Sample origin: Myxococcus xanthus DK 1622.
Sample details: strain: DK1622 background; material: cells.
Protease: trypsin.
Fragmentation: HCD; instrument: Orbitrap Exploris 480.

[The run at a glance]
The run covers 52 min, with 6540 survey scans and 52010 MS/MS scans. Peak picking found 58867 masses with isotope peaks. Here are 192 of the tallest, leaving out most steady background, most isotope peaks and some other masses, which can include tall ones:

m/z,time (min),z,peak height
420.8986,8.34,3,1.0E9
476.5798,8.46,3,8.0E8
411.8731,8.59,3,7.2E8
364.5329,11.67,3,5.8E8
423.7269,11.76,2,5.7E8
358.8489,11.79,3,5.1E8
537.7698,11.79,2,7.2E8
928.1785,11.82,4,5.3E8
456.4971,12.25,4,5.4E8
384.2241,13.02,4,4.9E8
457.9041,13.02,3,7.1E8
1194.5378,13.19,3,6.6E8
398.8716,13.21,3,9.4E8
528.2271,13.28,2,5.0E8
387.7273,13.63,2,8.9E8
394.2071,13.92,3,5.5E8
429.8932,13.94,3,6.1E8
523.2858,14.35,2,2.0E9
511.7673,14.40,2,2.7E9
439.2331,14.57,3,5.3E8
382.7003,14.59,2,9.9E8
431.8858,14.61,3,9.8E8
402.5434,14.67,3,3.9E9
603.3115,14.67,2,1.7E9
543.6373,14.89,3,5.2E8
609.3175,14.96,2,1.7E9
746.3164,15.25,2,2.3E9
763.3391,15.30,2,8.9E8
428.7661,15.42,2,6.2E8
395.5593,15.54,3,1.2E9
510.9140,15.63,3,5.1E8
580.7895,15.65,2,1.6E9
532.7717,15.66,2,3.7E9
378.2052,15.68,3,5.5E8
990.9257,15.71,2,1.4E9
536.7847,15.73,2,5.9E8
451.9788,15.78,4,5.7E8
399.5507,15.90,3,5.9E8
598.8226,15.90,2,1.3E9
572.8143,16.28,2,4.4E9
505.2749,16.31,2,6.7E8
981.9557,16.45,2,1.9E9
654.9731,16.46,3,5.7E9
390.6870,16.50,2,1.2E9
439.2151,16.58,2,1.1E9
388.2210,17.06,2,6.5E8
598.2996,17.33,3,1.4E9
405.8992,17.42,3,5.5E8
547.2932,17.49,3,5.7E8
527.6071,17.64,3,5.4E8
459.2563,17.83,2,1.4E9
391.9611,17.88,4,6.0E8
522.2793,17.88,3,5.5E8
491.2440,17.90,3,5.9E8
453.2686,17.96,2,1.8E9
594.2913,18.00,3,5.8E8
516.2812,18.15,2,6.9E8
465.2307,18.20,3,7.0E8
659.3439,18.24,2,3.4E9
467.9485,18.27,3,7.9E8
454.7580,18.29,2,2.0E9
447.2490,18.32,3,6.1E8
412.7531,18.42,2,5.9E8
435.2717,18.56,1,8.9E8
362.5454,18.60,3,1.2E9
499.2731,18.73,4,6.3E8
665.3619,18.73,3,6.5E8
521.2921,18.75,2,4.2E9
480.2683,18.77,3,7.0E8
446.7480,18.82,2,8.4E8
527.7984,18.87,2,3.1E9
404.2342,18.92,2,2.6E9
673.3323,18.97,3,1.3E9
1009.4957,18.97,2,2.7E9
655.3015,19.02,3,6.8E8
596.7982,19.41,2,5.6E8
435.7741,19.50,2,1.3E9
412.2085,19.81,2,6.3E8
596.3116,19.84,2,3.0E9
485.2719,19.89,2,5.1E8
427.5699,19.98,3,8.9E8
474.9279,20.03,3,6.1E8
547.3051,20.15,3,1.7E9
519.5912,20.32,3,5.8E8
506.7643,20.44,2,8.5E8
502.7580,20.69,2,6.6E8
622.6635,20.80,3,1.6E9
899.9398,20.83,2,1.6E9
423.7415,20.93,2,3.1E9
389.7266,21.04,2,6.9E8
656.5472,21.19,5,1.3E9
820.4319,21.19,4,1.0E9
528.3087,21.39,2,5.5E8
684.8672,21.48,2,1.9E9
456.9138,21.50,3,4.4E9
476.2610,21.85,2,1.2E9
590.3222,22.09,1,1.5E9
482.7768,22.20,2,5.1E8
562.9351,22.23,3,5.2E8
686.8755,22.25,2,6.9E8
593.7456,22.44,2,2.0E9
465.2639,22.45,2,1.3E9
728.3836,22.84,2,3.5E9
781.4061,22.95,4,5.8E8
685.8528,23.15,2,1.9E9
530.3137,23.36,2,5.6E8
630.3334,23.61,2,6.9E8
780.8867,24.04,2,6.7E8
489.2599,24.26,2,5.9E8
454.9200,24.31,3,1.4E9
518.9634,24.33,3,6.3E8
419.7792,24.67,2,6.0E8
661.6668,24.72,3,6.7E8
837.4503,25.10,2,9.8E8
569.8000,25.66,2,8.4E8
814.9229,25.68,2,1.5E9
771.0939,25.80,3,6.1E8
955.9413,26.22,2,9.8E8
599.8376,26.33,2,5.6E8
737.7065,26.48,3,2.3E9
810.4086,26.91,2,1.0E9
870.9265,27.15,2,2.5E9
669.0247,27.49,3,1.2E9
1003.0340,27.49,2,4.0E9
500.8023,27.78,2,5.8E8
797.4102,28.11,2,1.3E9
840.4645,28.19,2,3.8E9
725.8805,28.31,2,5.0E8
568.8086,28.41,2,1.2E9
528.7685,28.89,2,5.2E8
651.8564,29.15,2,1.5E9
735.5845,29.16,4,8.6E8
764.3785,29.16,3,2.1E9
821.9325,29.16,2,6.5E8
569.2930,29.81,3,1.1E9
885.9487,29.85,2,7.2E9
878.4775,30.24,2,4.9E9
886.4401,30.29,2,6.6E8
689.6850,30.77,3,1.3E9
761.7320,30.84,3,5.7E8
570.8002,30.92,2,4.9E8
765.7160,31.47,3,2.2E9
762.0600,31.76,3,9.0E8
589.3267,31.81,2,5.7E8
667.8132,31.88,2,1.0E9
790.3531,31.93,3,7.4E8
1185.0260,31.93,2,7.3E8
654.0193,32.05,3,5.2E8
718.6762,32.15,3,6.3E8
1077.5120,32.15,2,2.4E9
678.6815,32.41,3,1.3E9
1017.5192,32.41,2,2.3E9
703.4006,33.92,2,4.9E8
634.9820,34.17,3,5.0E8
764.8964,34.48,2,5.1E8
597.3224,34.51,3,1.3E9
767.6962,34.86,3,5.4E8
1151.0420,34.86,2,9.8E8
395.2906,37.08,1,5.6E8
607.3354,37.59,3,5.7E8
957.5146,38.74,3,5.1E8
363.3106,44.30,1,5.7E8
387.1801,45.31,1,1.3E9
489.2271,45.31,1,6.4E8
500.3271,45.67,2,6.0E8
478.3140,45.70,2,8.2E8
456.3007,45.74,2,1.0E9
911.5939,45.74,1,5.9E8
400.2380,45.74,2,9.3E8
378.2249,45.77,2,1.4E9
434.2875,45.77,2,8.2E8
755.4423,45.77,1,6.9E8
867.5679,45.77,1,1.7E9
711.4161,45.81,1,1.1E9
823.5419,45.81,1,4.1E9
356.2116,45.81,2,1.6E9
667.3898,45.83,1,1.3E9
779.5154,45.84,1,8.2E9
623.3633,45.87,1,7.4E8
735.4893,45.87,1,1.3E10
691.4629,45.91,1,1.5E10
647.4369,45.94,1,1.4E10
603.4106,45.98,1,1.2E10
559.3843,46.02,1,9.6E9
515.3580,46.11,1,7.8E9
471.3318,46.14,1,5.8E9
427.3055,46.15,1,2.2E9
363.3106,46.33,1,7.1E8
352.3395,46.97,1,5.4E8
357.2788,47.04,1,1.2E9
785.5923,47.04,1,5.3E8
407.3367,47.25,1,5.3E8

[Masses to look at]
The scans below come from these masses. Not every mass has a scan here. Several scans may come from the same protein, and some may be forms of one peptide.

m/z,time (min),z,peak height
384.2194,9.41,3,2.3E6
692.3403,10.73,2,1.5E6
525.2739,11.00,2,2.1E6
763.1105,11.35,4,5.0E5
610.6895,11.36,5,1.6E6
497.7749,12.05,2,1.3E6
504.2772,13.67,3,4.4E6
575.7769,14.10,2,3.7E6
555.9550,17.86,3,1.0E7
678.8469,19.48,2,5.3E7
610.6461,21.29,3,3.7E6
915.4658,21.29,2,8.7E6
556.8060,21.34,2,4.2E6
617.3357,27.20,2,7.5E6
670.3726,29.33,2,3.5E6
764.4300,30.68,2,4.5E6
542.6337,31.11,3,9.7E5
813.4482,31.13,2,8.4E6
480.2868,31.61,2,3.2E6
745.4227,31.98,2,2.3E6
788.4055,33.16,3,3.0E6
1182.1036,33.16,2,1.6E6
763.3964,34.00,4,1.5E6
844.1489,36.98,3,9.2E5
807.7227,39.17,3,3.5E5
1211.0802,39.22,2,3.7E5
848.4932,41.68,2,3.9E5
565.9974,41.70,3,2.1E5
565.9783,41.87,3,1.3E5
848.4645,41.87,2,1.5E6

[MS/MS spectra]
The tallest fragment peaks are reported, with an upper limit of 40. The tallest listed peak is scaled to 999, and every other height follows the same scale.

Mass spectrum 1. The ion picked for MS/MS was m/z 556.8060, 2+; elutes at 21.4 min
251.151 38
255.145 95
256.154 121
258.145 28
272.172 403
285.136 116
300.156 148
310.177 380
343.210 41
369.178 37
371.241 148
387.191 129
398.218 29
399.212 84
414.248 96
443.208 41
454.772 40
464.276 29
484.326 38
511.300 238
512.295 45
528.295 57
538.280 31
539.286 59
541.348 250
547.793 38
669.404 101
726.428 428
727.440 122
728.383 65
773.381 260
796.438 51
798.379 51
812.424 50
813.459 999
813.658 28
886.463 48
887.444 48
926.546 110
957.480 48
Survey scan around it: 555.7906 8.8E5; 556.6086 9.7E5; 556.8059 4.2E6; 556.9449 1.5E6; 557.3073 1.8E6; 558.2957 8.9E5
Putative peptide: DALSGQGLVPR, probability 99%
From: Ferredoxin-related protein (MXAN_2724, Q1D8T2)
Matched peaks:
251.151 38 ?
255.145 95 y2-NH3
256.154 121 ?
258.145 28 internal LSG
272.172 403 y2
285.136 116 ?
300.156 148 b3
310.177 380 ?
343.210 41 ?
369.178 37 b4-H2O
371.241 148 y3
387.191 129 b4
398.218 29 ?
399.212 84 ?
414.248 96 ?
443.208 41 ?
454.772 40 y9-H2O^2+
464.276 29 ?
484.326 38 y4
511.300 238 ?
512.295 45 ?
528.295 57 ?
538.280 31 ?
539.286 59 ?
541.348 250 y5
547.793 38 ?
669.404 101 y6
726.428 428 y7
727.440 122 ?
728.383 65 ?
773.381 260 ?
796.438 51 y8-NH3
798.379 51 ?
812.424 50 ?
813.459 999 y8
813.658 28 ?
886.463 48 ?
887.444 48 ?
926.546 110 y9
957.480 48 ?

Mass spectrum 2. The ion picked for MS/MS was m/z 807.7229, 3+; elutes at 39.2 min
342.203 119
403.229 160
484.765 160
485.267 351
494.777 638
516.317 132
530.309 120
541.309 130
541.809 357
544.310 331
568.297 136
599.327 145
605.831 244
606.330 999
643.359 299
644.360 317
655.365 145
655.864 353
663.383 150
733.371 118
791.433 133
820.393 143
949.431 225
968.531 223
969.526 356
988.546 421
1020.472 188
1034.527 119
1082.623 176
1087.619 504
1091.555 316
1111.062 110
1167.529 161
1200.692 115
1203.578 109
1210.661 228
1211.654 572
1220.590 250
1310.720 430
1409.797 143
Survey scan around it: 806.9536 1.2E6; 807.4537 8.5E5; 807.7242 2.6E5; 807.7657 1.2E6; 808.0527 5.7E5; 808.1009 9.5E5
Putative peptide: QEVEALTPDISAFAESWDSVAR, probability 60%; else none of these, probability 40%
From: ABC transporter, ATP-binding protein (MXAN_3986, Q1D5A7), if the peptide is right
Matched peaks:
342.203 119 ?
403.229 160 ?
484.765 160 ?
485.267 351 ?
494.777 638 ?
516.317 132 ?
530.309 120 ?
541.309 130 ?
541.809 357 ?
544.310 331 ?
568.297 136 ?
599.327 145 ?
605.831 244 ?
606.330 999 ?
643.359 299 ?
644.360 317 ?
655.365 145 ?
655.864 353 ?
663.383 150 ?
733.371 118 y6
791.433 133 ?
820.393 143 y7
949.431 225 y8
968.531 223 ?
969.526 356 ?
988.546 421 ?
1020.472 188 y9
1034.527 119 ?
1082.623 176 ?
1087.619 504 ?
1091.555 316 ?
1111.062 110 ?
1167.529 161 y10
1200.692 115 ?
1203.578 109 ?
1210.661 228 ?
1211.654 572 ?
1220.590 250 y11-H2O
1310.720 430 ?
1409.797 143 ?

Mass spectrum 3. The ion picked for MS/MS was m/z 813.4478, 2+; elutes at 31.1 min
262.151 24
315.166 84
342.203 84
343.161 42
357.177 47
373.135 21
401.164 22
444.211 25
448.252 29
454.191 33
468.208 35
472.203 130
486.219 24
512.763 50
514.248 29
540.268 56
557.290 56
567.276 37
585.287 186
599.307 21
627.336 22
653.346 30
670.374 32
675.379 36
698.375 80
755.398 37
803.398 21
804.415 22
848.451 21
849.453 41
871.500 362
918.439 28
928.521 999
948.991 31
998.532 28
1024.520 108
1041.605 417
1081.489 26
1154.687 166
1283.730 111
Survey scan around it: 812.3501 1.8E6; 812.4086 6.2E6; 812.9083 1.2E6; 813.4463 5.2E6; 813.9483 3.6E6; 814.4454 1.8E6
Putative peptide: AGDVELLGPVNLSVSR, probability 99%
From: ABC transporter, ATP-binding protein (MXAN_3986, Q1D5A7)
Matched peaks:
262.151 24 y2
315.166 84 a4
342.203 84 internal VEL
343.161 42 b4
357.177 47 ?
373.135 21 ?
401.164 22 internal GDVE
444.211 25 a5
448.252 29 y4
454.191 33 b5-H2O
468.208 35 ?
472.203 130 b5
486.219 24 ?
512.763 50 ?
514.248 29 ?
540.268 56 ?
557.290 56 a6
567.276 37 b6-H2O
585.287 186 b6
599.307 21 ?
627.336 22 ?
653.346 30 ?
670.374 32 a7
675.379 36 y6
698.375 80 b7
755.398 37 b8
803.398 21 ?
804.415 22 ?
848.451 21 ?
849.453 41 ?
871.500 362 y8
918.439 28 ?
928.521 999 y9
948.991 31 ?
998.532 28 ?
1024.520 108 ?
1041.605 417 y10
1081.489 26 ?
1154.687 166 y11
1283.730 111 y12

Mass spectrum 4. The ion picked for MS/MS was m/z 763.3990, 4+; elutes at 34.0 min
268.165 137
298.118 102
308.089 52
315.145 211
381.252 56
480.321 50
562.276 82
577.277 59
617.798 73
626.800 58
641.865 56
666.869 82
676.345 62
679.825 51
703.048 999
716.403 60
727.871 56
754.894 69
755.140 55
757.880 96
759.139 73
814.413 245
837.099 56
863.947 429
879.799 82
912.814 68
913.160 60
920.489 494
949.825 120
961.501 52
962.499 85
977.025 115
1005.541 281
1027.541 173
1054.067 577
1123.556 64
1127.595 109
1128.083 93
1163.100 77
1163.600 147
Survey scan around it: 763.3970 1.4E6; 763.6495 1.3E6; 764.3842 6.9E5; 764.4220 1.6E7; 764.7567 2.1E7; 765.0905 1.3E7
Putative peptide: WQVGAALAAEPHLLLLDEPTNHLDAEAR, probability 90%
From: ABC transporter, ATP-binding protein (MXAN_3986, Q1D5A7)
Matched peaks:
268.165 137 ?
298.118 102 b2-NH3
308.089 52 ?
315.145 211 b2
381.252 56 ?
480.321 50 ?
562.276 82 y10^2+
577.277 59 ?
617.798 73 y11-H2O^2+
626.800 58 y11^2+
641.865 56 ?
666.869 82 ?
676.345 62 ?
679.825 51 ?
703.048 999 ?
716.403 60 ?
727.871 56 ?
754.894 69 ?
755.140 55 ?
757.880 96 ?
759.139 73 parent-NH3^4+
814.413 245 ?
837.099 56 y23^3+
863.947 429 ?
879.799 82 y25^3+
912.814 68 y26^3+
913.160 60 ?
920.489 494 ?
949.825 120 ?
961.501 52 ?
962.499 85 ?
977.025 115 ?
1005.541 281 ?
1027.541 173 y18^2+
1054.067 577 ?
1123.556 64 y10
1127.595 109 y20^2+
1128.083 93 ?
1163.100 77 y21^2+
1163.600 147 y21^2+ 13C

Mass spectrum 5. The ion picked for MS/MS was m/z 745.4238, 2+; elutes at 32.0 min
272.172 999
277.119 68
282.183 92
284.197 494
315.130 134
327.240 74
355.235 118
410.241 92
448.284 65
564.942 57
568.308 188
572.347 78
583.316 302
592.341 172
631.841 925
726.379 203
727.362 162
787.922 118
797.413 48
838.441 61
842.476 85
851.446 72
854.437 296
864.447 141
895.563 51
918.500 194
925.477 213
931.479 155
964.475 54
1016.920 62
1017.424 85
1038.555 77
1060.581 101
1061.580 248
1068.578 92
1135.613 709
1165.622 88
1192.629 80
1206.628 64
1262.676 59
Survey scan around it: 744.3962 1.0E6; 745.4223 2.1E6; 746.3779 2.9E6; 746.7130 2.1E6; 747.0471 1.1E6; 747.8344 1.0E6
Putative peptide: GLLAPLAGAPLEDPR, probability 99%
From: Spermidine synthase (MXAN_5093, Q1D276)
Matched peaks:
272.172 999 y2
277.119 68 ?
282.183 92 internal LAP
284.197 494 b3
315.130 134 ?
327.240 74 a4
355.235 118 b4
410.241 92 internal PLAGA
448.284 65 ?
564.942 57 ?
568.308 188 y11^2+
572.347 78 ?
583.316 302 ?
592.341 172 ?
631.841 925 ?
726.379 203 y6
727.362 162 ?
787.922 118 ?
797.413 48 y7
838.441 61 ?
842.476 85 ?
851.446 72 ?
854.437 296 y8
864.447 141 ?
895.563 51 ?
918.500 194 ?
925.477 213 y9
931.479 155 ?
964.475 54 ?
1016.920 62 ?
1017.424 85 ?
1038.555 77 y10
1060.581 101 ?
1061.580 248 ?
1068.578 92 ?
1135.613 709 y11
1165.622 88 ?
1192.629 80 ?
1206.628 64 ?
1262.676 59 ?

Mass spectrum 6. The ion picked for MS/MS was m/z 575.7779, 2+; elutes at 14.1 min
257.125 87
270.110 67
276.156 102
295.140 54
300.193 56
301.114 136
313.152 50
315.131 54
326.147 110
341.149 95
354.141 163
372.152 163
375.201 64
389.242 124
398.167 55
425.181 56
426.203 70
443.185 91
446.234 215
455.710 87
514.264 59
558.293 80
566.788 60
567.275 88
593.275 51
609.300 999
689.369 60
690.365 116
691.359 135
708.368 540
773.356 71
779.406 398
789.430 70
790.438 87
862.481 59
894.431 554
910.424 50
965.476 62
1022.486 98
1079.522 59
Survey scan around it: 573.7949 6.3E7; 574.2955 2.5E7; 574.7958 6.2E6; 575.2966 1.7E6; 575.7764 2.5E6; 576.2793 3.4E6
Putative peptide: AGGADAVYAEAR, probability 99%
From: Ferredoxin-related protein (MXAN_2724, Q1D8T2)
Matched peaks:
257.125 87 b4
270.110 67 ?
276.156 102 ?
295.140 54 ?
300.193 56 ?
301.114 136 internal GGAD
313.152 50 ?
315.131 54 internal GADA
326.147 110 ?
341.149 95 ?
354.141 163 b5-H2O
372.152 163 b5
375.201 64 y3
389.242 124 ?
398.167 55 ?
425.181 56 b6-H2O
426.203 70 ?
443.185 91 b6
446.234 215 y4
455.710 87 ?
514.264 59 ?
558.293 80 ?
566.788 60 ?
567.275 88 parent-NH3^2+
593.275 51 ?
609.300 999 y5
689.369 60 ?
690.365 116 y6-H2O
691.359 135 ?
708.368 540 y6
773.356 71 ?
779.406 398 y7
789.430 70 ?
790.438 87 ?
862.481 59 ?
894.431 554 y8
910.424 50 ?
965.476 62 y9
1022.486 98 y10
1079.522 59 y11

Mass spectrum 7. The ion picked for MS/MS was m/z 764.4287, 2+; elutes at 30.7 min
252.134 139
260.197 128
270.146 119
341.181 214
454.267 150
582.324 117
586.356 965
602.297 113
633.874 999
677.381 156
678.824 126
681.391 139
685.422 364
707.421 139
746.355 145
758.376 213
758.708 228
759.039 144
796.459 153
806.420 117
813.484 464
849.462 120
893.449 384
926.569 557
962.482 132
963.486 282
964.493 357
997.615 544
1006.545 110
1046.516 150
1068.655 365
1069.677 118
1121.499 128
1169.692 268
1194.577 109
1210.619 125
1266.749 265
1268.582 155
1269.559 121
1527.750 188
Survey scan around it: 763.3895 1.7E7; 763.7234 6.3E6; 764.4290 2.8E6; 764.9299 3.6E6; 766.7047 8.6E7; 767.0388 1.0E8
Putative peptide: GGFPTAALQVPTGALK, probability 99%
From: Lipoprotein (MXAN_1539, Q1DC33)
Matched peaks:
252.134 139 internal PTA-H2O
260.197 128 y2
270.146 119 internal PTA
341.181 214 internal PTAA
454.267 150 internal PTAAL
582.324 117 internal PTAALQ
586.356 965 y6
602.297 113 b7
633.874 999 y13^2+
677.381 156 ?
678.824 126 ?
681.391 139 ?
685.422 364 y7
707.421 139 y14^2+
746.355 145 ?
758.376 213 ?
758.708 228 ?
759.039 144 ?
796.459 153 y8-NH3
806.420 117 ?
813.484 464 y8
849.462 120 ?
893.449 384 ?
926.569 557 y9
962.482 132 ?
963.486 282 ?
964.493 357 ?
997.615 544 y10
1006.545 110 ?
1046.516 150 ?
1068.655 365 y11
1069.677 118 ?
1121.499 128 ?
1169.692 268 y12
1194.577 109 ?
1210.619 125 ?
1266.749 265 y13
1268.582 155 ?
1269.559 121 ?
1527.750 188 ?

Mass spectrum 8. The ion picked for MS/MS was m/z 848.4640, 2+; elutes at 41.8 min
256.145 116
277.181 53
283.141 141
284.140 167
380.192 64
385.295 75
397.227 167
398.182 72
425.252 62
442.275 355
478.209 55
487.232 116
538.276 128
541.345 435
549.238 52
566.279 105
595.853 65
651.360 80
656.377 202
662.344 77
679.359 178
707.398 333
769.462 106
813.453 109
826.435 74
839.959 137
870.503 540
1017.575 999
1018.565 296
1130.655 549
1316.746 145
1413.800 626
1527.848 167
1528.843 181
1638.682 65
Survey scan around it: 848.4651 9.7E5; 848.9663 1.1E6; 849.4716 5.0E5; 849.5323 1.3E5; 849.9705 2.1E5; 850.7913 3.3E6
Putative peptide: APNPWLFTLDVPGLR, probability 99%
From: ABC transporter, ATP-binding protein (MXAN_3986, Q1D5A7)
Matched peaks:
256.145 116 internal PW-CO
277.181 53 ?
283.141 141 b3
284.140 167 internal PW
380.192 64 b4
385.295 75 ?
397.227 167 internal PWL
398.182 72 internal NPW
425.252 62 y4-NH3
442.275 355 y4
478.209 55 ?
487.232 116 ?
538.276 128 a5
541.345 435 y5
549.238 52 b5-NH3
566.279 105 b5
595.853 65 ?
651.360 80 a6
656.377 202 y6
662.344 77 ?
679.359 178 b6
707.398 333 y12^2+
769.462 106 y7
813.453 109 ?
826.435 74 b7
839.959 137 parent-NH3^2+
870.503 540 y8
1017.575 999 y9
1018.565 296 ?
1130.655 549 y10
1316.746 145 y11
1413.800 626 y12
1527.848 167 y13
1528.843 181 y13 13C
1638.682 65 ?

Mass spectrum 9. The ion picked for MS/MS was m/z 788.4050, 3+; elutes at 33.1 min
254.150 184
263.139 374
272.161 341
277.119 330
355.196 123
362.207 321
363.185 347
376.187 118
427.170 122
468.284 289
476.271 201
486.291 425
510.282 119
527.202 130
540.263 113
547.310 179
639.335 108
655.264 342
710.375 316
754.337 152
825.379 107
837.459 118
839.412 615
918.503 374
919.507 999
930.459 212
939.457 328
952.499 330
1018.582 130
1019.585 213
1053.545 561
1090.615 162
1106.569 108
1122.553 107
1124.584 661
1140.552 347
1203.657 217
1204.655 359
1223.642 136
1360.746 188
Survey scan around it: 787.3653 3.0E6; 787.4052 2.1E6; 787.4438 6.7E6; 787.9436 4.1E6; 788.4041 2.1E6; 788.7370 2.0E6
Putative peptide: LASLTPADGGEQVATLEYAISEK, probability 99%
From: Lipoprotein (MXAN_1539, Q1DC33)
Matched peaks:
254.150 184 b3-H2O
263.139 374 ?
272.161 341 b3
277.119 330 ?
355.196 123 ?
362.207 321 ?
363.185 347 y3
376.187 118 ?
427.170 122 ?
468.284 289 b5-H2O
476.271 201 y4
486.291 425 b5
510.282 119 ?
527.202 130 ?
540.263 113 ?
547.310 179 y5
639.335 108 ?
655.264 342 ?
710.375 316 y6
754.337 152 ?
825.379 107 ?
837.459 118 ?
839.412 615 y7
918.503 374 ?
919.507 999 ?
930.459 212 y18-H2O^2+
939.457 328 y18^2+
952.499 330 y8
1018.582 130 ?
1019.585 213 ?
1053.545 561 y9
1090.615 162 ?
1106.569 108 y10-H2O
1122.553 107 b12-H2O
1124.584 661 y10
1140.552 347 b12
1203.657 217 ?
1204.655 359 ?
1223.642 136 y11
1360.746 188 ?

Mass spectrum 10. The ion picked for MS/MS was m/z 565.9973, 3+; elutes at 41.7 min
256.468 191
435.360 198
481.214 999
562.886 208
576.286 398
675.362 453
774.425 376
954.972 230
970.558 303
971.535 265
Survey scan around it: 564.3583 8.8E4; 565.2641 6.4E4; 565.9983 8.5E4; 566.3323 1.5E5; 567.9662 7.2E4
Putative peptide: VTVAELLPVVVTWNR, probability 90%
From: Spermidine synthase (MXAN_5093, Q1D276)
Matched peaks:
256.468 191 ?
435.360 198 ?
481.214 999 ?
562.886 208 ?
576.286 398 y4
675.362 453 y5
774.425 376 y6
954.972 230 ?
970.558 303 y8
971.535 265 ?

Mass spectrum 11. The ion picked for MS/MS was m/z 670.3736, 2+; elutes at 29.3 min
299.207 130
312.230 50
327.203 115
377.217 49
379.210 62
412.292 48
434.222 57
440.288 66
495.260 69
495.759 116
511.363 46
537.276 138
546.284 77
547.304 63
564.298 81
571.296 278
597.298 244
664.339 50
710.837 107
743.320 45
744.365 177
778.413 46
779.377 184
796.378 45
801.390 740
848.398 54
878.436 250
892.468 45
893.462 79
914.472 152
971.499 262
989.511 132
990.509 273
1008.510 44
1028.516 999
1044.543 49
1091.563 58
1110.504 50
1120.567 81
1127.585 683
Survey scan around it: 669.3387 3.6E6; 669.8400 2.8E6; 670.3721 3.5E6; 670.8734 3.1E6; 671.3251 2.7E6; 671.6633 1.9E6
Putative peptide: VLVGGLGFGYTTR, probability 99%
From: Spermidine synthase (MXAN_5093, Q1D276)
Matched peaks:
299.207 130 ?
312.230 50 b3
327.203 115 internal LVGG
377.217 49 y3
379.210 62 ?
412.292 48 ?
434.222 57 ?
440.288 66 ?
495.260 69 ?
495.759 116 ?
511.363 46 ?
537.276 138 ?
546.284 77 ?
547.304 63 ?
564.298 81 y11^2+
571.296 278 ?
597.298 244 y5
664.339 50 ?
710.837 107 ?
743.320 45 ?
744.365 177 y6
778.413 46 ?
779.377 184 ?
796.378 45 ?
801.390 740 y7
848.398 54 ?
878.436 250 ?
892.468 45 ?
893.462 79 ?
914.472 152 y8
971.499 262 y9
989.511 132 ?
990.509 273 ?
1008.510 44 ?
1028.516 999 y10
1044.543 49 ?
1091.563 58 ?
1110.504 50 ?
1120.567 81 ?
1127.585 683 y11

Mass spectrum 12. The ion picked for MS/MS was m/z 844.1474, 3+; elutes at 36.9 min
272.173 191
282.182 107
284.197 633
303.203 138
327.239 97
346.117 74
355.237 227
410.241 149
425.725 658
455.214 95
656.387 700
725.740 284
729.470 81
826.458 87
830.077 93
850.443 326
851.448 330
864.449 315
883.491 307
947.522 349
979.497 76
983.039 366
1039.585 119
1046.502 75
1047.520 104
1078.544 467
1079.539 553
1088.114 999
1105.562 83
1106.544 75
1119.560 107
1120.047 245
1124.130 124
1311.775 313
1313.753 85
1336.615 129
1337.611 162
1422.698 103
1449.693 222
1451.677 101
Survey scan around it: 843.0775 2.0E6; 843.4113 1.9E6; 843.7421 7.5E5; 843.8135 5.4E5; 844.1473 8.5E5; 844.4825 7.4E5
Putative peptide: GLLAPLAGAPLEDPRVTVVELDVGK at M+1, probability 90%
From: Spermidine synthase (MXAN_5093, Q1D276)
Matched peaks:
272.173 191 ?
282.182 107 internal LAP
284.197 633 b3
303.203 138 y3
327.239 97 a4
346.117 74 ?
355.237 227 b4
410.241 149 internal PLAGA
425.725 658 ?
455.214 95 internal PLED
656.387 700 y12^2+
725.740 284 ?
729.470 81 ?
826.458 87 y15-NH3^2+
830.077 93 ?
850.443 326 ?
851.448 330 ?
864.449 315 ?
883.491 307 y16^2+
947.522 349 y18^2+
979.497 76 ?
983.039 366 y19^2+
1039.585 119 y20^2+
1046.502 75 ?
1047.520 104 ?
1078.544 467 ?
1079.539 553 ?
1088.114 999 y21^2+
1105.562 83 ?
1106.544 75 ?
1119.560 107 ?
1120.047 245 ?
1124.130 124 ?
1311.775 313 y12
1313.753 85 ?
1336.615 129 ?
1337.611 162 ?
1422.698 103 ?
1449.693 222 ?
1451.677 101 ?

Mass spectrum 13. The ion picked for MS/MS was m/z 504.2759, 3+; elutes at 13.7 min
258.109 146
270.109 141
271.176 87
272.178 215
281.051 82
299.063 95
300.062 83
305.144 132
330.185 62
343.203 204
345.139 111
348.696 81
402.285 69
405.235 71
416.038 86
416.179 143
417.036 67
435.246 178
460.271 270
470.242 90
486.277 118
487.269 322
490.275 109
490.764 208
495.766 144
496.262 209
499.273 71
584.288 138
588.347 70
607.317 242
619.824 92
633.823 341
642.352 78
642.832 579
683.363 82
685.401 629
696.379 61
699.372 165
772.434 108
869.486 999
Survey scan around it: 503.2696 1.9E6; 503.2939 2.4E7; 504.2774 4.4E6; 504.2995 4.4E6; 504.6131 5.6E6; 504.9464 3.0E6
Putative peptide: LLASEQPSPGEVRK, probability 90%
From: ABC transporter, ATP-binding protein (MXAN_3986, Q1D5A7)
Matched peaks:
258.109 146 internal EQ
270.109 141 ?
271.176 87 ?
272.178 215 ?
281.051 82 ?
299.063 95 ?
300.062 83 ?
305.144 132 ?
330.185 62 ?
343.203 204 y6^2+
345.139 111 internal SEQ
348.696 81 ?
402.285 69 y3
405.235 71 ?
416.038 86 ?
416.179 143 internal ASEQ
417.036 67 ?
435.246 178 y8^2+
460.271 270 ?
470.242 90 ?
486.277 118 ?
487.269 322 ?
490.275 109 y9-H2O^2+
490.764 208 y9-NH3^2+
495.766 144 ?
496.262 209 ?
499.273 71 y9^2+
584.288 138 ?
588.347 70 y5
607.317 242 y11^2+
619.824 92 ?
633.823 341 y12-H2O^2+
642.352 78 b6
642.832 579 y12^2+
683.363 82 ?
685.401 629 y6
696.379 61 ?
699.372 165 y13^2+
772.434 108 y7
869.486 999 y8

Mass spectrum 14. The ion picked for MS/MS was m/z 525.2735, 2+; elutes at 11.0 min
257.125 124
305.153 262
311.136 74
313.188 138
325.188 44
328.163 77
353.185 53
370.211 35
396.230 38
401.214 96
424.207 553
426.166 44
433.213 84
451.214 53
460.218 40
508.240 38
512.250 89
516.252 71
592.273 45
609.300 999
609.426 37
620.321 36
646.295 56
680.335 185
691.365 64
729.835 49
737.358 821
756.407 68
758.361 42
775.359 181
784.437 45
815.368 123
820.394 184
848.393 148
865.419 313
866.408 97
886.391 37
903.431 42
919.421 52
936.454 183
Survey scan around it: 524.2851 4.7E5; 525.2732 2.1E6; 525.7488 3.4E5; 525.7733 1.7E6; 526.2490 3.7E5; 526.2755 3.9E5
Putative peptide: IAQGAPSSYR, probability 99%
From: Lipoprotein (MXAN_1539, Q1DC33)
Matched peaks:
257.125 124 internal AQG
305.153 262 y5^2+
311.136 74 ?
313.188 138 b3
325.188 44 ?
328.163 77 internal AQGA
353.185 53 b4-NH3
370.211 35 b4
396.230 38 ?
401.214 96 ?
424.207 553 y8-H2O^2+
426.166 44 ?
433.213 84 y8^2+
451.214 53 ?
460.218 40 y9-NH3^2+
508.240 38 ?
512.250 89 y4
516.252 71 ?
592.273 45 y5-NH3
609.300 999 y5
609.426 37 ?
620.321 36 ?
646.295 56 ?
680.335 185 y6
691.365 64 ?
729.835 49 ?
737.358 821 y7
756.407 68 ?
758.361 42 ?
775.359 181 ?
784.437 45 ?
815.368 123 ?
820.394 184 ?
848.393 148 y8-NH3
865.419 313 y8
866.408 97 ?
886.391 37 ?
903.431 42 ?
919.421 52 y9-NH3
936.454 183 y9

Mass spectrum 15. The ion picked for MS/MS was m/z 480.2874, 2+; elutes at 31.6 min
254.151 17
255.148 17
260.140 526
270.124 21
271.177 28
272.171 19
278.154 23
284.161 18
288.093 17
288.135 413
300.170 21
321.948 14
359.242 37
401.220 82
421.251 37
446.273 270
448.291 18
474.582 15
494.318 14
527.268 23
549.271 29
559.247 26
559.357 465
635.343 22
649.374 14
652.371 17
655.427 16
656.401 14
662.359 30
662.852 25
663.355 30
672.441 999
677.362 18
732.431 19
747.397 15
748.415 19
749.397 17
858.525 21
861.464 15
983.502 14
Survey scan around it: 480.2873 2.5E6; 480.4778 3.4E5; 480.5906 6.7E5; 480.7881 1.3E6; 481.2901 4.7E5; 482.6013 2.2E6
Putative peptide: TWLISALR, probability 99%
From: ABC transporter, ATP-binding protein (MXAN_3986, Q1D5A7)
Matched peaks:
254.151 17 ?
255.148 17 ?
260.140 526 a2
270.124 21 b2-H2O
271.177 28 y2-NH3
272.171 19 ?
278.154 23 ?
284.161 18 ?
288.093 17 ?
288.135 413 b2
300.170 21 internal WL
321.948 14 ?
359.242 37 y3
401.220 82 b3
421.251 37 y7-NH3^2+
446.273 270 y4
448.291 18 ?
474.582 15 ?
494.318 14 ?
527.268 23 ?
549.271 29 ?
559.247 26 ?
559.357 465 y5
635.343 22 ?
649.374 14 ?
652.371 17 ?
655.427 16 ?
656.401 14 ?
662.359 30 ?
662.852 25 ?
663.355 30 ?
672.441 999 y6
677.362 18 ?
732.431 19 ?
747.397 15 ?
748.415 19 ?
749.397 17 ?
858.525 21 y7
861.464 15 ?
983.502 14 ?

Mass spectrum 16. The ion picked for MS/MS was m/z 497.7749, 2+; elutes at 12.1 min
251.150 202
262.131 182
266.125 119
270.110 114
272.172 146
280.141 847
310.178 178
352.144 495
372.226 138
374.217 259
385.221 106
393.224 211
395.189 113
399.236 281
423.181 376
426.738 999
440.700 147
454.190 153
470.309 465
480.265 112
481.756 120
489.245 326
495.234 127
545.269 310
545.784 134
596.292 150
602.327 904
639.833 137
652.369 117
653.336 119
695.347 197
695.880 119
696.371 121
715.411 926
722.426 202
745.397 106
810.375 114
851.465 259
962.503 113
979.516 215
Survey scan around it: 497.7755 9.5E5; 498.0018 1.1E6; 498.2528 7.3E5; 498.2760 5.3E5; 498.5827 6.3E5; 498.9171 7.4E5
Putative peptide: AAHLLDQAR, probability 99%
From: ABC transporter, ATP-binding protein (MXAN_3986, Q1D5A7)
Matched peaks:
251.150 202 internal HL
262.131 182 b3-H2O
266.125 119 ?
270.110 114 ?
272.172 146 ?
280.141 847 b3
310.178 178 ?
352.144 495 ?
372.226 138 ?
374.217 259 y3
385.221 106 ?
393.224 211 b4
395.189 113 ?
399.236 281 ?
423.181 376 ?
426.738 999 y7^2+
440.700 147 ?
454.190 153 ?
470.309 465 ?
480.265 112 ?
481.756 120 ?
489.245 326 y4
495.234 127 ?
545.269 310 ?
545.784 134 ?
596.292 150 ?
602.327 904 y5
639.833 137 ?
652.369 117 ?
653.336 119 ?
695.347 197 ?
695.880 119 ?
696.371 121 ?
715.411 926 y6
722.426 202 ?
745.397 106 ?
810.375 114 ?
851.465 259 ?
962.503 113 ?
979.516 215 ?

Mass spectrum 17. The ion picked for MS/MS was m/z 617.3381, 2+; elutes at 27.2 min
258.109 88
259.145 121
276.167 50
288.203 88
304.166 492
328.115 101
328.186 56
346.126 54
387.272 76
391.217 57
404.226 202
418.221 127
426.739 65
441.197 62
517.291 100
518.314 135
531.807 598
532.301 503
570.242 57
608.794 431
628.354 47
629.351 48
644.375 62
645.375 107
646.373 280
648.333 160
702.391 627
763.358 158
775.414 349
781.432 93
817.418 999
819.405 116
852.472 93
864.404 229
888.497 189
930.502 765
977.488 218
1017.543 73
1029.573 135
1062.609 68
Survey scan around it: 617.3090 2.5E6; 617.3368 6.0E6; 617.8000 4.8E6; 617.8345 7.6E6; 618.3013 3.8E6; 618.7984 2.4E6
Putative peptide: GFVLDGLQGATR, probability 90%
From: Lipoprotein (MXAN_1539, Q1DC33)
Matched peaks:
258.109 88 ?
259.145 121 ?
276.167 50 y2
288.203 88 ?
304.166 492 b3
328.115 101 ?
328.186 56 internal VLD
346.126 54 ?
387.272 76 ?
391.217 57 ?
404.226 202 y4
418.221 127 ?
426.739 65 ?
441.197 62 ?
517.291 100 ?
518.314 135 ?
531.807 598 ?
532.301 503 ?
570.242 57 ?
608.794 431 ?
628.354 47 ?
629.351 48 ?
644.375 62 ?
645.375 107 y6
646.373 280 ?
648.333 160 ?
702.391 627 b7
763.358 158 ?
775.414 349 ?
781.432 93 ?
817.418 999 y8
819.405 116 ?
852.472 93 ?
864.404 229 ?
888.497 189 ?
930.502 765 y9
977.488 218 ?
1017.543 73 ?
1029.573 135 y10
1062.609 68 ?
Probably co-isolated: QELTDMVWGR (2+), giving b2 258.109, y3 418.221, y4 517.291, y5 648.333, y6 763.358, y7 864.404, y8 977.488

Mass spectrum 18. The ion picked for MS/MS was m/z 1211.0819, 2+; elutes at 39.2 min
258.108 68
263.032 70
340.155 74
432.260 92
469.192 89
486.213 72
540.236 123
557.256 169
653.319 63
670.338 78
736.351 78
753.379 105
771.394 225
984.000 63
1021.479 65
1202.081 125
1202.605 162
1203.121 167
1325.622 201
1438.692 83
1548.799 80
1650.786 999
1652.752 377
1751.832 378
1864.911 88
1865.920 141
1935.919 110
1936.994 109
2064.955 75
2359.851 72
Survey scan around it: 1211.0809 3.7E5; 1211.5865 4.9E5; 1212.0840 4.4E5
Putative peptide: QEVEALTPDISAFAESWDSVAR, probability 90%
From: ABC transporter, ATP-binding protein (MXAN_3986, Q1D5A7)
Matched peaks:
258.108 68 b2
263.032 70 ?
340.155 74 b3-NH3
432.260 92 y4
469.192 89 b4-NH3
486.213 72 b4
540.236 123 b5-NH3
557.256 169 b5
653.319 63 b6-NH3
670.338 78 b6
736.351 78 ?
753.379 105 b7-H2O
771.394 225 b7
984.000 63 ?
1021.479 65 ?
1202.081 125 parent-H2O^2+
1202.605 162 ?
1203.121 167 ?
1325.622 201 y12
1438.692 83 y13
1548.799 80 ?
1650.786 999 y15
1652.752 377 ?
1751.832 378 y16
1864.911 88 y17
1865.920 141 y17 13C
1935.919 110 y18
1936.994 109 ?
2064.955 75 y19
2359.851 72 ?

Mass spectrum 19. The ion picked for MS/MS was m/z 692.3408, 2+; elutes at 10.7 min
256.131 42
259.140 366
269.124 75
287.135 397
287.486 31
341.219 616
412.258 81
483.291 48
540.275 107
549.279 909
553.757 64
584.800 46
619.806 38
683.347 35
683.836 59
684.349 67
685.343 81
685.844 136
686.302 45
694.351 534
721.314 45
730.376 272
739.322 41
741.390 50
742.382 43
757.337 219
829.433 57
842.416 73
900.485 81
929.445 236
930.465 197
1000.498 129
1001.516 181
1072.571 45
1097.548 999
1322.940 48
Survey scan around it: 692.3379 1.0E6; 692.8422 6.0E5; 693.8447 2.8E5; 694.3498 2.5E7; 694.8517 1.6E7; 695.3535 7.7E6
Putative peptide: TGGAPASTEEAAPPK, probability 99%
From: Lipoprotein (MXAN_1539, Q1DC33)
Matched peaks:
256.131 42 internal PAS
259.140 366 a4
269.124 75 b4-H2O
287.135 397 b4
287.486 31 ?
341.219 616 y3
412.258 81 y4
483.291 48 y5
540.275 107 y11-H2O^2+
549.279 909 y11^2+
553.757 64 ?
584.800 46 y12^2+
619.806 38 ?
683.347 35 parent-H2O^2+
683.836 59 parent-NH3^2+
684.349 67 ?
685.343 81 ?
685.844 136 ?
686.302 45 ?
694.351 534 ?
721.314 45 ?
730.376 272 ?
739.322 41 ?
741.390 50 y7
742.382 43 ?
757.337 219 ?
829.433 57 ?
842.416 73 y8
900.485 81 ?
929.445 236 y9
930.465 197 ?
1000.498 129 y10
1001.516 181 ?
1072.571 45 ?
1097.548 999 y11
1322.940 48 ?

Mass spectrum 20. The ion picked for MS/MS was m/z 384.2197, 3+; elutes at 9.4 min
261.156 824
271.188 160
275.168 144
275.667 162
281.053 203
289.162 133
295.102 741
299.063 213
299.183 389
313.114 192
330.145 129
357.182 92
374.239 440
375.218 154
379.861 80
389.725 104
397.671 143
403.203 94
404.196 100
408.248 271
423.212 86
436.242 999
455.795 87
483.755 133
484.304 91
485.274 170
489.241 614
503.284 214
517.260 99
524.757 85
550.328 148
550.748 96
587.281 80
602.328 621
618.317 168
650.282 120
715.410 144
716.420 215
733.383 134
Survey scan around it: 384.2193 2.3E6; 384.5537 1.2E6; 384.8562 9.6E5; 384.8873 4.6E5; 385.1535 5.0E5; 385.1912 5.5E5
Relative to scan 16, this peptide measures about 156.10 Da heavier. The peaks in common include scan 16's y4, y5 and y6. Shifted by that mass: that scan's b3 to 436.242 (b4 here).
Putative peptide: RAAHLLDQAR, probability 90%
From: ABC transporter, ATP-binding protein (MXAN_3986, Q1D5A7)
Matched peaks:
261.156 824 ?
271.188 160 a3
275.168 144 b5^2+
275.667 162 ?
281.053 203 ?
289.162 133 ?
295.102 741 ?
299.063 213 ?
299.183 389 b3
313.114 192 ?
330.145 129 ?
357.182 92 ?
374.239 440 ?
375.218 154 ?
379.861 80 ?
389.725 104 ?
397.671 143 ?
403.203 94 ?
404.196 100 ?
408.248 271 a4
423.212 86 ?
436.242 999 b4
455.795 87 ?
483.755 133 ?
484.304 91 ?
485.274 170 ?
489.241 614 y4
503.284 214 ?
517.260 99 ?
524.757 85 ?
550.328 148 ?
550.748 96 ?
587.281 80 ?
602.328 621 y5
618.317 168 ?
650.282 120 ?
715.410 144 y6
716.420 215 ?
733.383 134 ?

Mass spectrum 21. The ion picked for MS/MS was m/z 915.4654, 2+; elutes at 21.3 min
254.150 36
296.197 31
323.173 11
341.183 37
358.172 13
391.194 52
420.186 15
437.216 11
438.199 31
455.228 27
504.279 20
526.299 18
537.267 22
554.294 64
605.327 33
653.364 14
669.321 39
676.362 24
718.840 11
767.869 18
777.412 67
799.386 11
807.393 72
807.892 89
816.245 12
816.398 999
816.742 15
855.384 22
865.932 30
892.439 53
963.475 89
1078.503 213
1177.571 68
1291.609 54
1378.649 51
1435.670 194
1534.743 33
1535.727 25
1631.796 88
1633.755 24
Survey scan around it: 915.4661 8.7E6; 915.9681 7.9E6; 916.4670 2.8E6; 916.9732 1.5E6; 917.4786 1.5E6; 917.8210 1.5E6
Putative peptide: VVPVGSNVDADTATLSER, probability 99%
From: Lipoprotein (MXAN_1539, Q1DC33)
Matched peaks:
254.150 36 internal PVG
296.197 31 b3
323.173 11 ?
341.183 37 internal PVGS
358.172 13 internal VGSN
391.194 52 y3
420.186 15 ?
437.216 11 ?
438.199 31 ?
455.228 27 internal PVGSN
504.279 20 y4
526.299 18 ?
537.267 22 ?
554.294 64 internal PVGSNV
605.327 33 y5
653.364 14 b7
669.321 39 ?
676.362 24 y6
718.840 11 ?
767.869 18 y15^2+
777.412 67 y7
799.386 11 ?
807.393 72 y16-H2O^2+
807.892 89 y16-NH3^2+
816.245 12 ?
816.398 999 y16^2+
816.742 15 ?
855.384 22 ?
865.932 30 y17^2+
892.439 53 y8
963.475 89 y9
1078.503 213 y10
1177.571 68 y11
1291.609 54 y12
1378.649 51 y13
1435.670 194 y14
1534.743 33 y15
1535.727 25 ?
1631.796 88 y16
1633.755 24 ?

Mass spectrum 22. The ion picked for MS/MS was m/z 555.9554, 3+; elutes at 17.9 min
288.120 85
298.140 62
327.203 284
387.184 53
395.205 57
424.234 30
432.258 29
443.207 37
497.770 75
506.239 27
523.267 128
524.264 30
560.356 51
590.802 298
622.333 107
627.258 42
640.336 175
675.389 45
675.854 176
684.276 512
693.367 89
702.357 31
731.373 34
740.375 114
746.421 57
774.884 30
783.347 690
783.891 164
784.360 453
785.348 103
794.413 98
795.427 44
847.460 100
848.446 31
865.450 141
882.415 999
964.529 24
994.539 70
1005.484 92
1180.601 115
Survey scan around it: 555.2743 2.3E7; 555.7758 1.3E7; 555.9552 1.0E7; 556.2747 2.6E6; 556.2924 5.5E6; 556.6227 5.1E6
Putative peptide: VSEAVGEFTADKTVGR, probability 99%
From: ABC transporter, ATP-binding protein (MXAN_3986, Q1D5A7)
Matched peaks:
288.120 85 internal SEA
298.140 62 b3-H2O
327.203 284 ?
387.184 53 b4
395.205 57 ?
424.234 30 y8^2+
432.258 29 y4
443.207 37 ?
497.770 75 y9^2+
506.239 27 ?
523.267 128 ?
524.264 30 ?
560.356 51 y5
590.802 298 y11^2+
622.333 107 ?
627.258 42 ?
640.336 175 y12^2+
675.389 45 y6
675.854 176 y13^2+
684.276 512 ?
693.367 89 ?
702.357 31 ?
731.373 34 y14-H2O^2+
740.375 114 y14^2+
746.421 57 y7
774.884 30 y15-H2O^2+
783.347 690 ?
783.891 164 y15^2+
784.360 453 ?
785.348 103 ?
794.413 98 ?
795.427 44 ?
847.460 100 y8
848.446 31 ?
865.450 141 ?
882.415 999 ?
964.529 24 ?
994.539 70 y9
1005.484 92 ?
1180.601 115 y11
Probably co-isolated: QKGPQYVATAVQGYR (3+), giving y3 395.205, y5 622.333, y6 693.367, b6 702.357, y7 794.413, y8 865.450

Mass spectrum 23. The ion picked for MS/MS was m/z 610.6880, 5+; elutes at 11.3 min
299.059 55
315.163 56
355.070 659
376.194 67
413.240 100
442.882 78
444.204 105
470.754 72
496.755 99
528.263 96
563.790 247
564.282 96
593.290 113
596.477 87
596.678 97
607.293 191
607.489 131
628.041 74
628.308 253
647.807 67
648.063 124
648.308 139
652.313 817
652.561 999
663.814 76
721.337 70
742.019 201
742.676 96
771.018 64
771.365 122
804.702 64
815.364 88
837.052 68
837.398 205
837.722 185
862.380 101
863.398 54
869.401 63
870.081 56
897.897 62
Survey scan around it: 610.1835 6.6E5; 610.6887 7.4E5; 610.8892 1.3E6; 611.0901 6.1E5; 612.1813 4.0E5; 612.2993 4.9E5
Putative peptide: AKDEPPTSPARAEEEDAEADDSGRPRPR, probability 90%
From: Lipoprotein (MXAN_1539, Q1DC33)
Matched peaks:
299.059 55 ?
315.163 56 b3
355.070 659 ?
376.194 67 y10^3+
413.240 100 y7^2+
442.882 78 y12^3+
444.204 105 b4
470.754 72 y8^2+
496.755 99 ?
528.263 96 y9^2+
563.790 247 y10^2+
564.282 96 ?
593.290 113 ?
596.477 87 y27^5+
596.678 97 y27^5+ 13C
607.293 191 ?
607.489 131 ?
628.041 74 ?
628.308 253 y11^2+
647.807 67 ?
648.063 124 ?
648.308 139 ?
652.313 817 ?
652.561 999 ?
663.814 76 y12^2+
721.337 70 y13^2+
742.019 201 y20^3+
742.676 96 ?
771.018 64 y21^3+
771.365 122 ?
804.702 64 y22^3+
815.364 88 ?
837.052 68 y23^3+
837.398 205 ?
837.722 185 ?
862.380 101 b16^2+
863.398 54 ?
869.401 63 y24^3+
870.081 56 ?
897.897 62 b17^2+

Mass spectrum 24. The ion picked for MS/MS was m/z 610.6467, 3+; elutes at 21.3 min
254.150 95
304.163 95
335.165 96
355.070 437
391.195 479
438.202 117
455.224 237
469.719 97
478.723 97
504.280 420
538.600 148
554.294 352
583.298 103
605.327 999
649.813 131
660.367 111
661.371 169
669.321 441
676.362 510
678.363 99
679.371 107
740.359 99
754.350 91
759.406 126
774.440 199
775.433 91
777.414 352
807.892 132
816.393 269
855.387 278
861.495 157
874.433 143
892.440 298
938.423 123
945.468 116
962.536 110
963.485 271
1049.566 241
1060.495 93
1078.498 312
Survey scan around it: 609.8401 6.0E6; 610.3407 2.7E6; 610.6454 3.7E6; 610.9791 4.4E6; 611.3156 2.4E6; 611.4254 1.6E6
Same neutral mass as scan 21, in a different charge state and at about the same time. Recurring here: that scan's y4, y5, y6, y7, y8, y9, y10 and y16^2+.
Putative peptide: VVPVGSNVDADTATLSER, probability 99%
From: Lipoprotein (MXAN_1539, Q1DC33)
Matched peaks:
254.150 95 internal PVG
304.163 95 y2
335.165 96 ?
355.070 437 ?
391.195 479 y3
438.202 117 ?
455.224 237 internal PVGSN
469.719 97 ?
478.723 97 ?
504.280 420 y4
538.600 148 ?
554.294 352 internal PVGSNV
583.298 103 ?
605.327 999 y5
649.813 131 ?
660.367 111 ?
661.371 169 ?
669.321 441 ?
676.362 510 y6
678.363 99 ?
679.371 107 ?
740.359 99 ?
754.350 91 ?
759.406 126 y7-H2O
774.440 199 ?
775.433 91 ?
777.414 352 y7
807.892 132 y16-NH3^2+
816.393 269 y16^2+
855.387 278 ?
861.495 157 ?
874.433 143 y8-H2O
892.440 298 y8
938.423 123 ?
945.468 116 y9-H2O
962.536 110 ?
963.485 271 y9
1049.566 241 ?
1060.495 93 y10-H2O
1078.498 312 y10

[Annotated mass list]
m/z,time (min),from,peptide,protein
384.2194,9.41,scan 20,RAAHLLDQAR,"ABC transporter, ATP-binding protein (Q1D5A7)"
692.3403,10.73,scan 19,TGGAPASTEEAAPPK,Lipoprotein (Q1DC33)
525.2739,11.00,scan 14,IAQGAPSSYR,Lipoprotein (Q1DC33)
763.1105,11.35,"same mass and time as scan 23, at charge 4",AKDEPPTSPARAEEEDAEADDSGRPRPR,Lipoprotein (Q1DC33)
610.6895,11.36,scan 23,AKDEPPTSPARAEEEDAEADDSGRPRPR,Lipoprotein (Q1DC33)
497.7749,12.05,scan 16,AAHLLDQAR,"ABC transporter, ATP-binding protein (Q1D5A7)"
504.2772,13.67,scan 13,LLASEQPSPGEVRK,"ABC transporter, ATP-binding protein (Q1D5A7)"
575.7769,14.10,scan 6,AGGADAVYAEAR,Ferredoxin-related protein (Q1D8T2)
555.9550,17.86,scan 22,VSEAVGEFTADKTVGR,"ABC transporter, ATP-binding protein (Q1D5A7)"
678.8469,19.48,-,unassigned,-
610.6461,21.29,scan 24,VVPVGSNVDADTATLSER,Lipoprotein (Q1DC33)
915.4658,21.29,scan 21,VVPVGSNVDADTATLSER,Lipoprotein (Q1DC33)
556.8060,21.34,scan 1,DALSGQGLVPR,Ferredoxin-related protein (Q1D8T2)
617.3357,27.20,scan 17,GFVLDGLQGATR,Lipoprotein (Q1DC33)
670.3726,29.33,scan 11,VLVGGLGFGYTTR,Spermidine synthase (Q1D276)
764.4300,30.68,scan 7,GGFPTAALQVPTGALK,Lipoprotein (Q1DC33)
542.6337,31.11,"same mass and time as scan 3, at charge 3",AGDVELLGPVNLSVSR,"ABC transporter, ATP-binding protein (Q1D5A7)"
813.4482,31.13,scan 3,AGDVELLGPVNLSVSR,"ABC transporter, ATP-binding protein (Q1D5A7)"
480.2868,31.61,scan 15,TWLISALR,"ABC transporter, ATP-binding protein (Q1D5A7)"
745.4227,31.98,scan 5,GLLAPLAGAPLEDPR,Spermidine synthase (Q1D276)
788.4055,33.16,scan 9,LASLTPADGGEQVATLEYAISEK,Lipoprotein (Q1DC33)
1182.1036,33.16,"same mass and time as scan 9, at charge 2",LASLTPADGGEQVATLEYAISEK,Lipoprotein (Q1DC33)
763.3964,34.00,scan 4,WQVGAALAAEPHLLLLDEPTNHLDAEAR,"ABC transporter, ATP-binding protein (Q1D5A7)"
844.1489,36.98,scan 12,GLLAPLAGAPLEDPRVTVVELDVGK at M+1,Spermidine synthase (Q1D276)
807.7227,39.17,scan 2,QEVEALTPDISAFAESWDSVAR (uncertain),"ABC transporter, ATP-binding protein (Q1D5A7), if the peptide is right"
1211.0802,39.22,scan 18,QEVEALTPDISAFAESWDSVAR,"ABC transporter, ATP-binding protein (Q1D5A7)"
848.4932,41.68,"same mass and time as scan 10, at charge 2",VTVAELLPVVVTWNR,Spermidine synthase (Q1D276)
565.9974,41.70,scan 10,VTVAELLPVVVTWNR,Spermidine synthase (Q1D276)
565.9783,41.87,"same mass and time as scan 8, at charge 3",APNPWLFTLDVPGLR,"ABC transporter, ATP-binding protein (Q1D5A7)"
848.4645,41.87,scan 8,APNPWLFTLDVPGLR,"ABC transporter, ATP-binding protein (Q1D5A7)"

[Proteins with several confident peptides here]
- Scans 1 and 6: 2 peptides of Ferredoxin-related protein (MXAN_2724, Q1D8T2). These scans cover residues 9-31 of its 114 residues.
- Scans 3, 4, 8, 13, 15, 16, 18, 20 and 22: 9 peptides of ABC transporter, ATP-binding protein (MXAN_3986, Q1D5A7). These scans cover residues 74-95, 122-157, 222-231, 285-300, 309-339 and 415-428 of its 500 residues. Scan 2 may belong here too.
- Scans 5, 10, 11 and 12: 4 peptides of Spermidine synthase (MXAN_5093, Q1D276). These scans cover residues 64-76 and 88-127 of its 227 residues.
- Scans 7, 9, 14, 17, 19, 21, 23 and 24: 7 peptides of Lipoprotein (MXAN_1539, Q1DC33). These scans cover residues 64-73, 79-93, 133-162, 211-233, 240-267 and 306-321 of its 341 residues.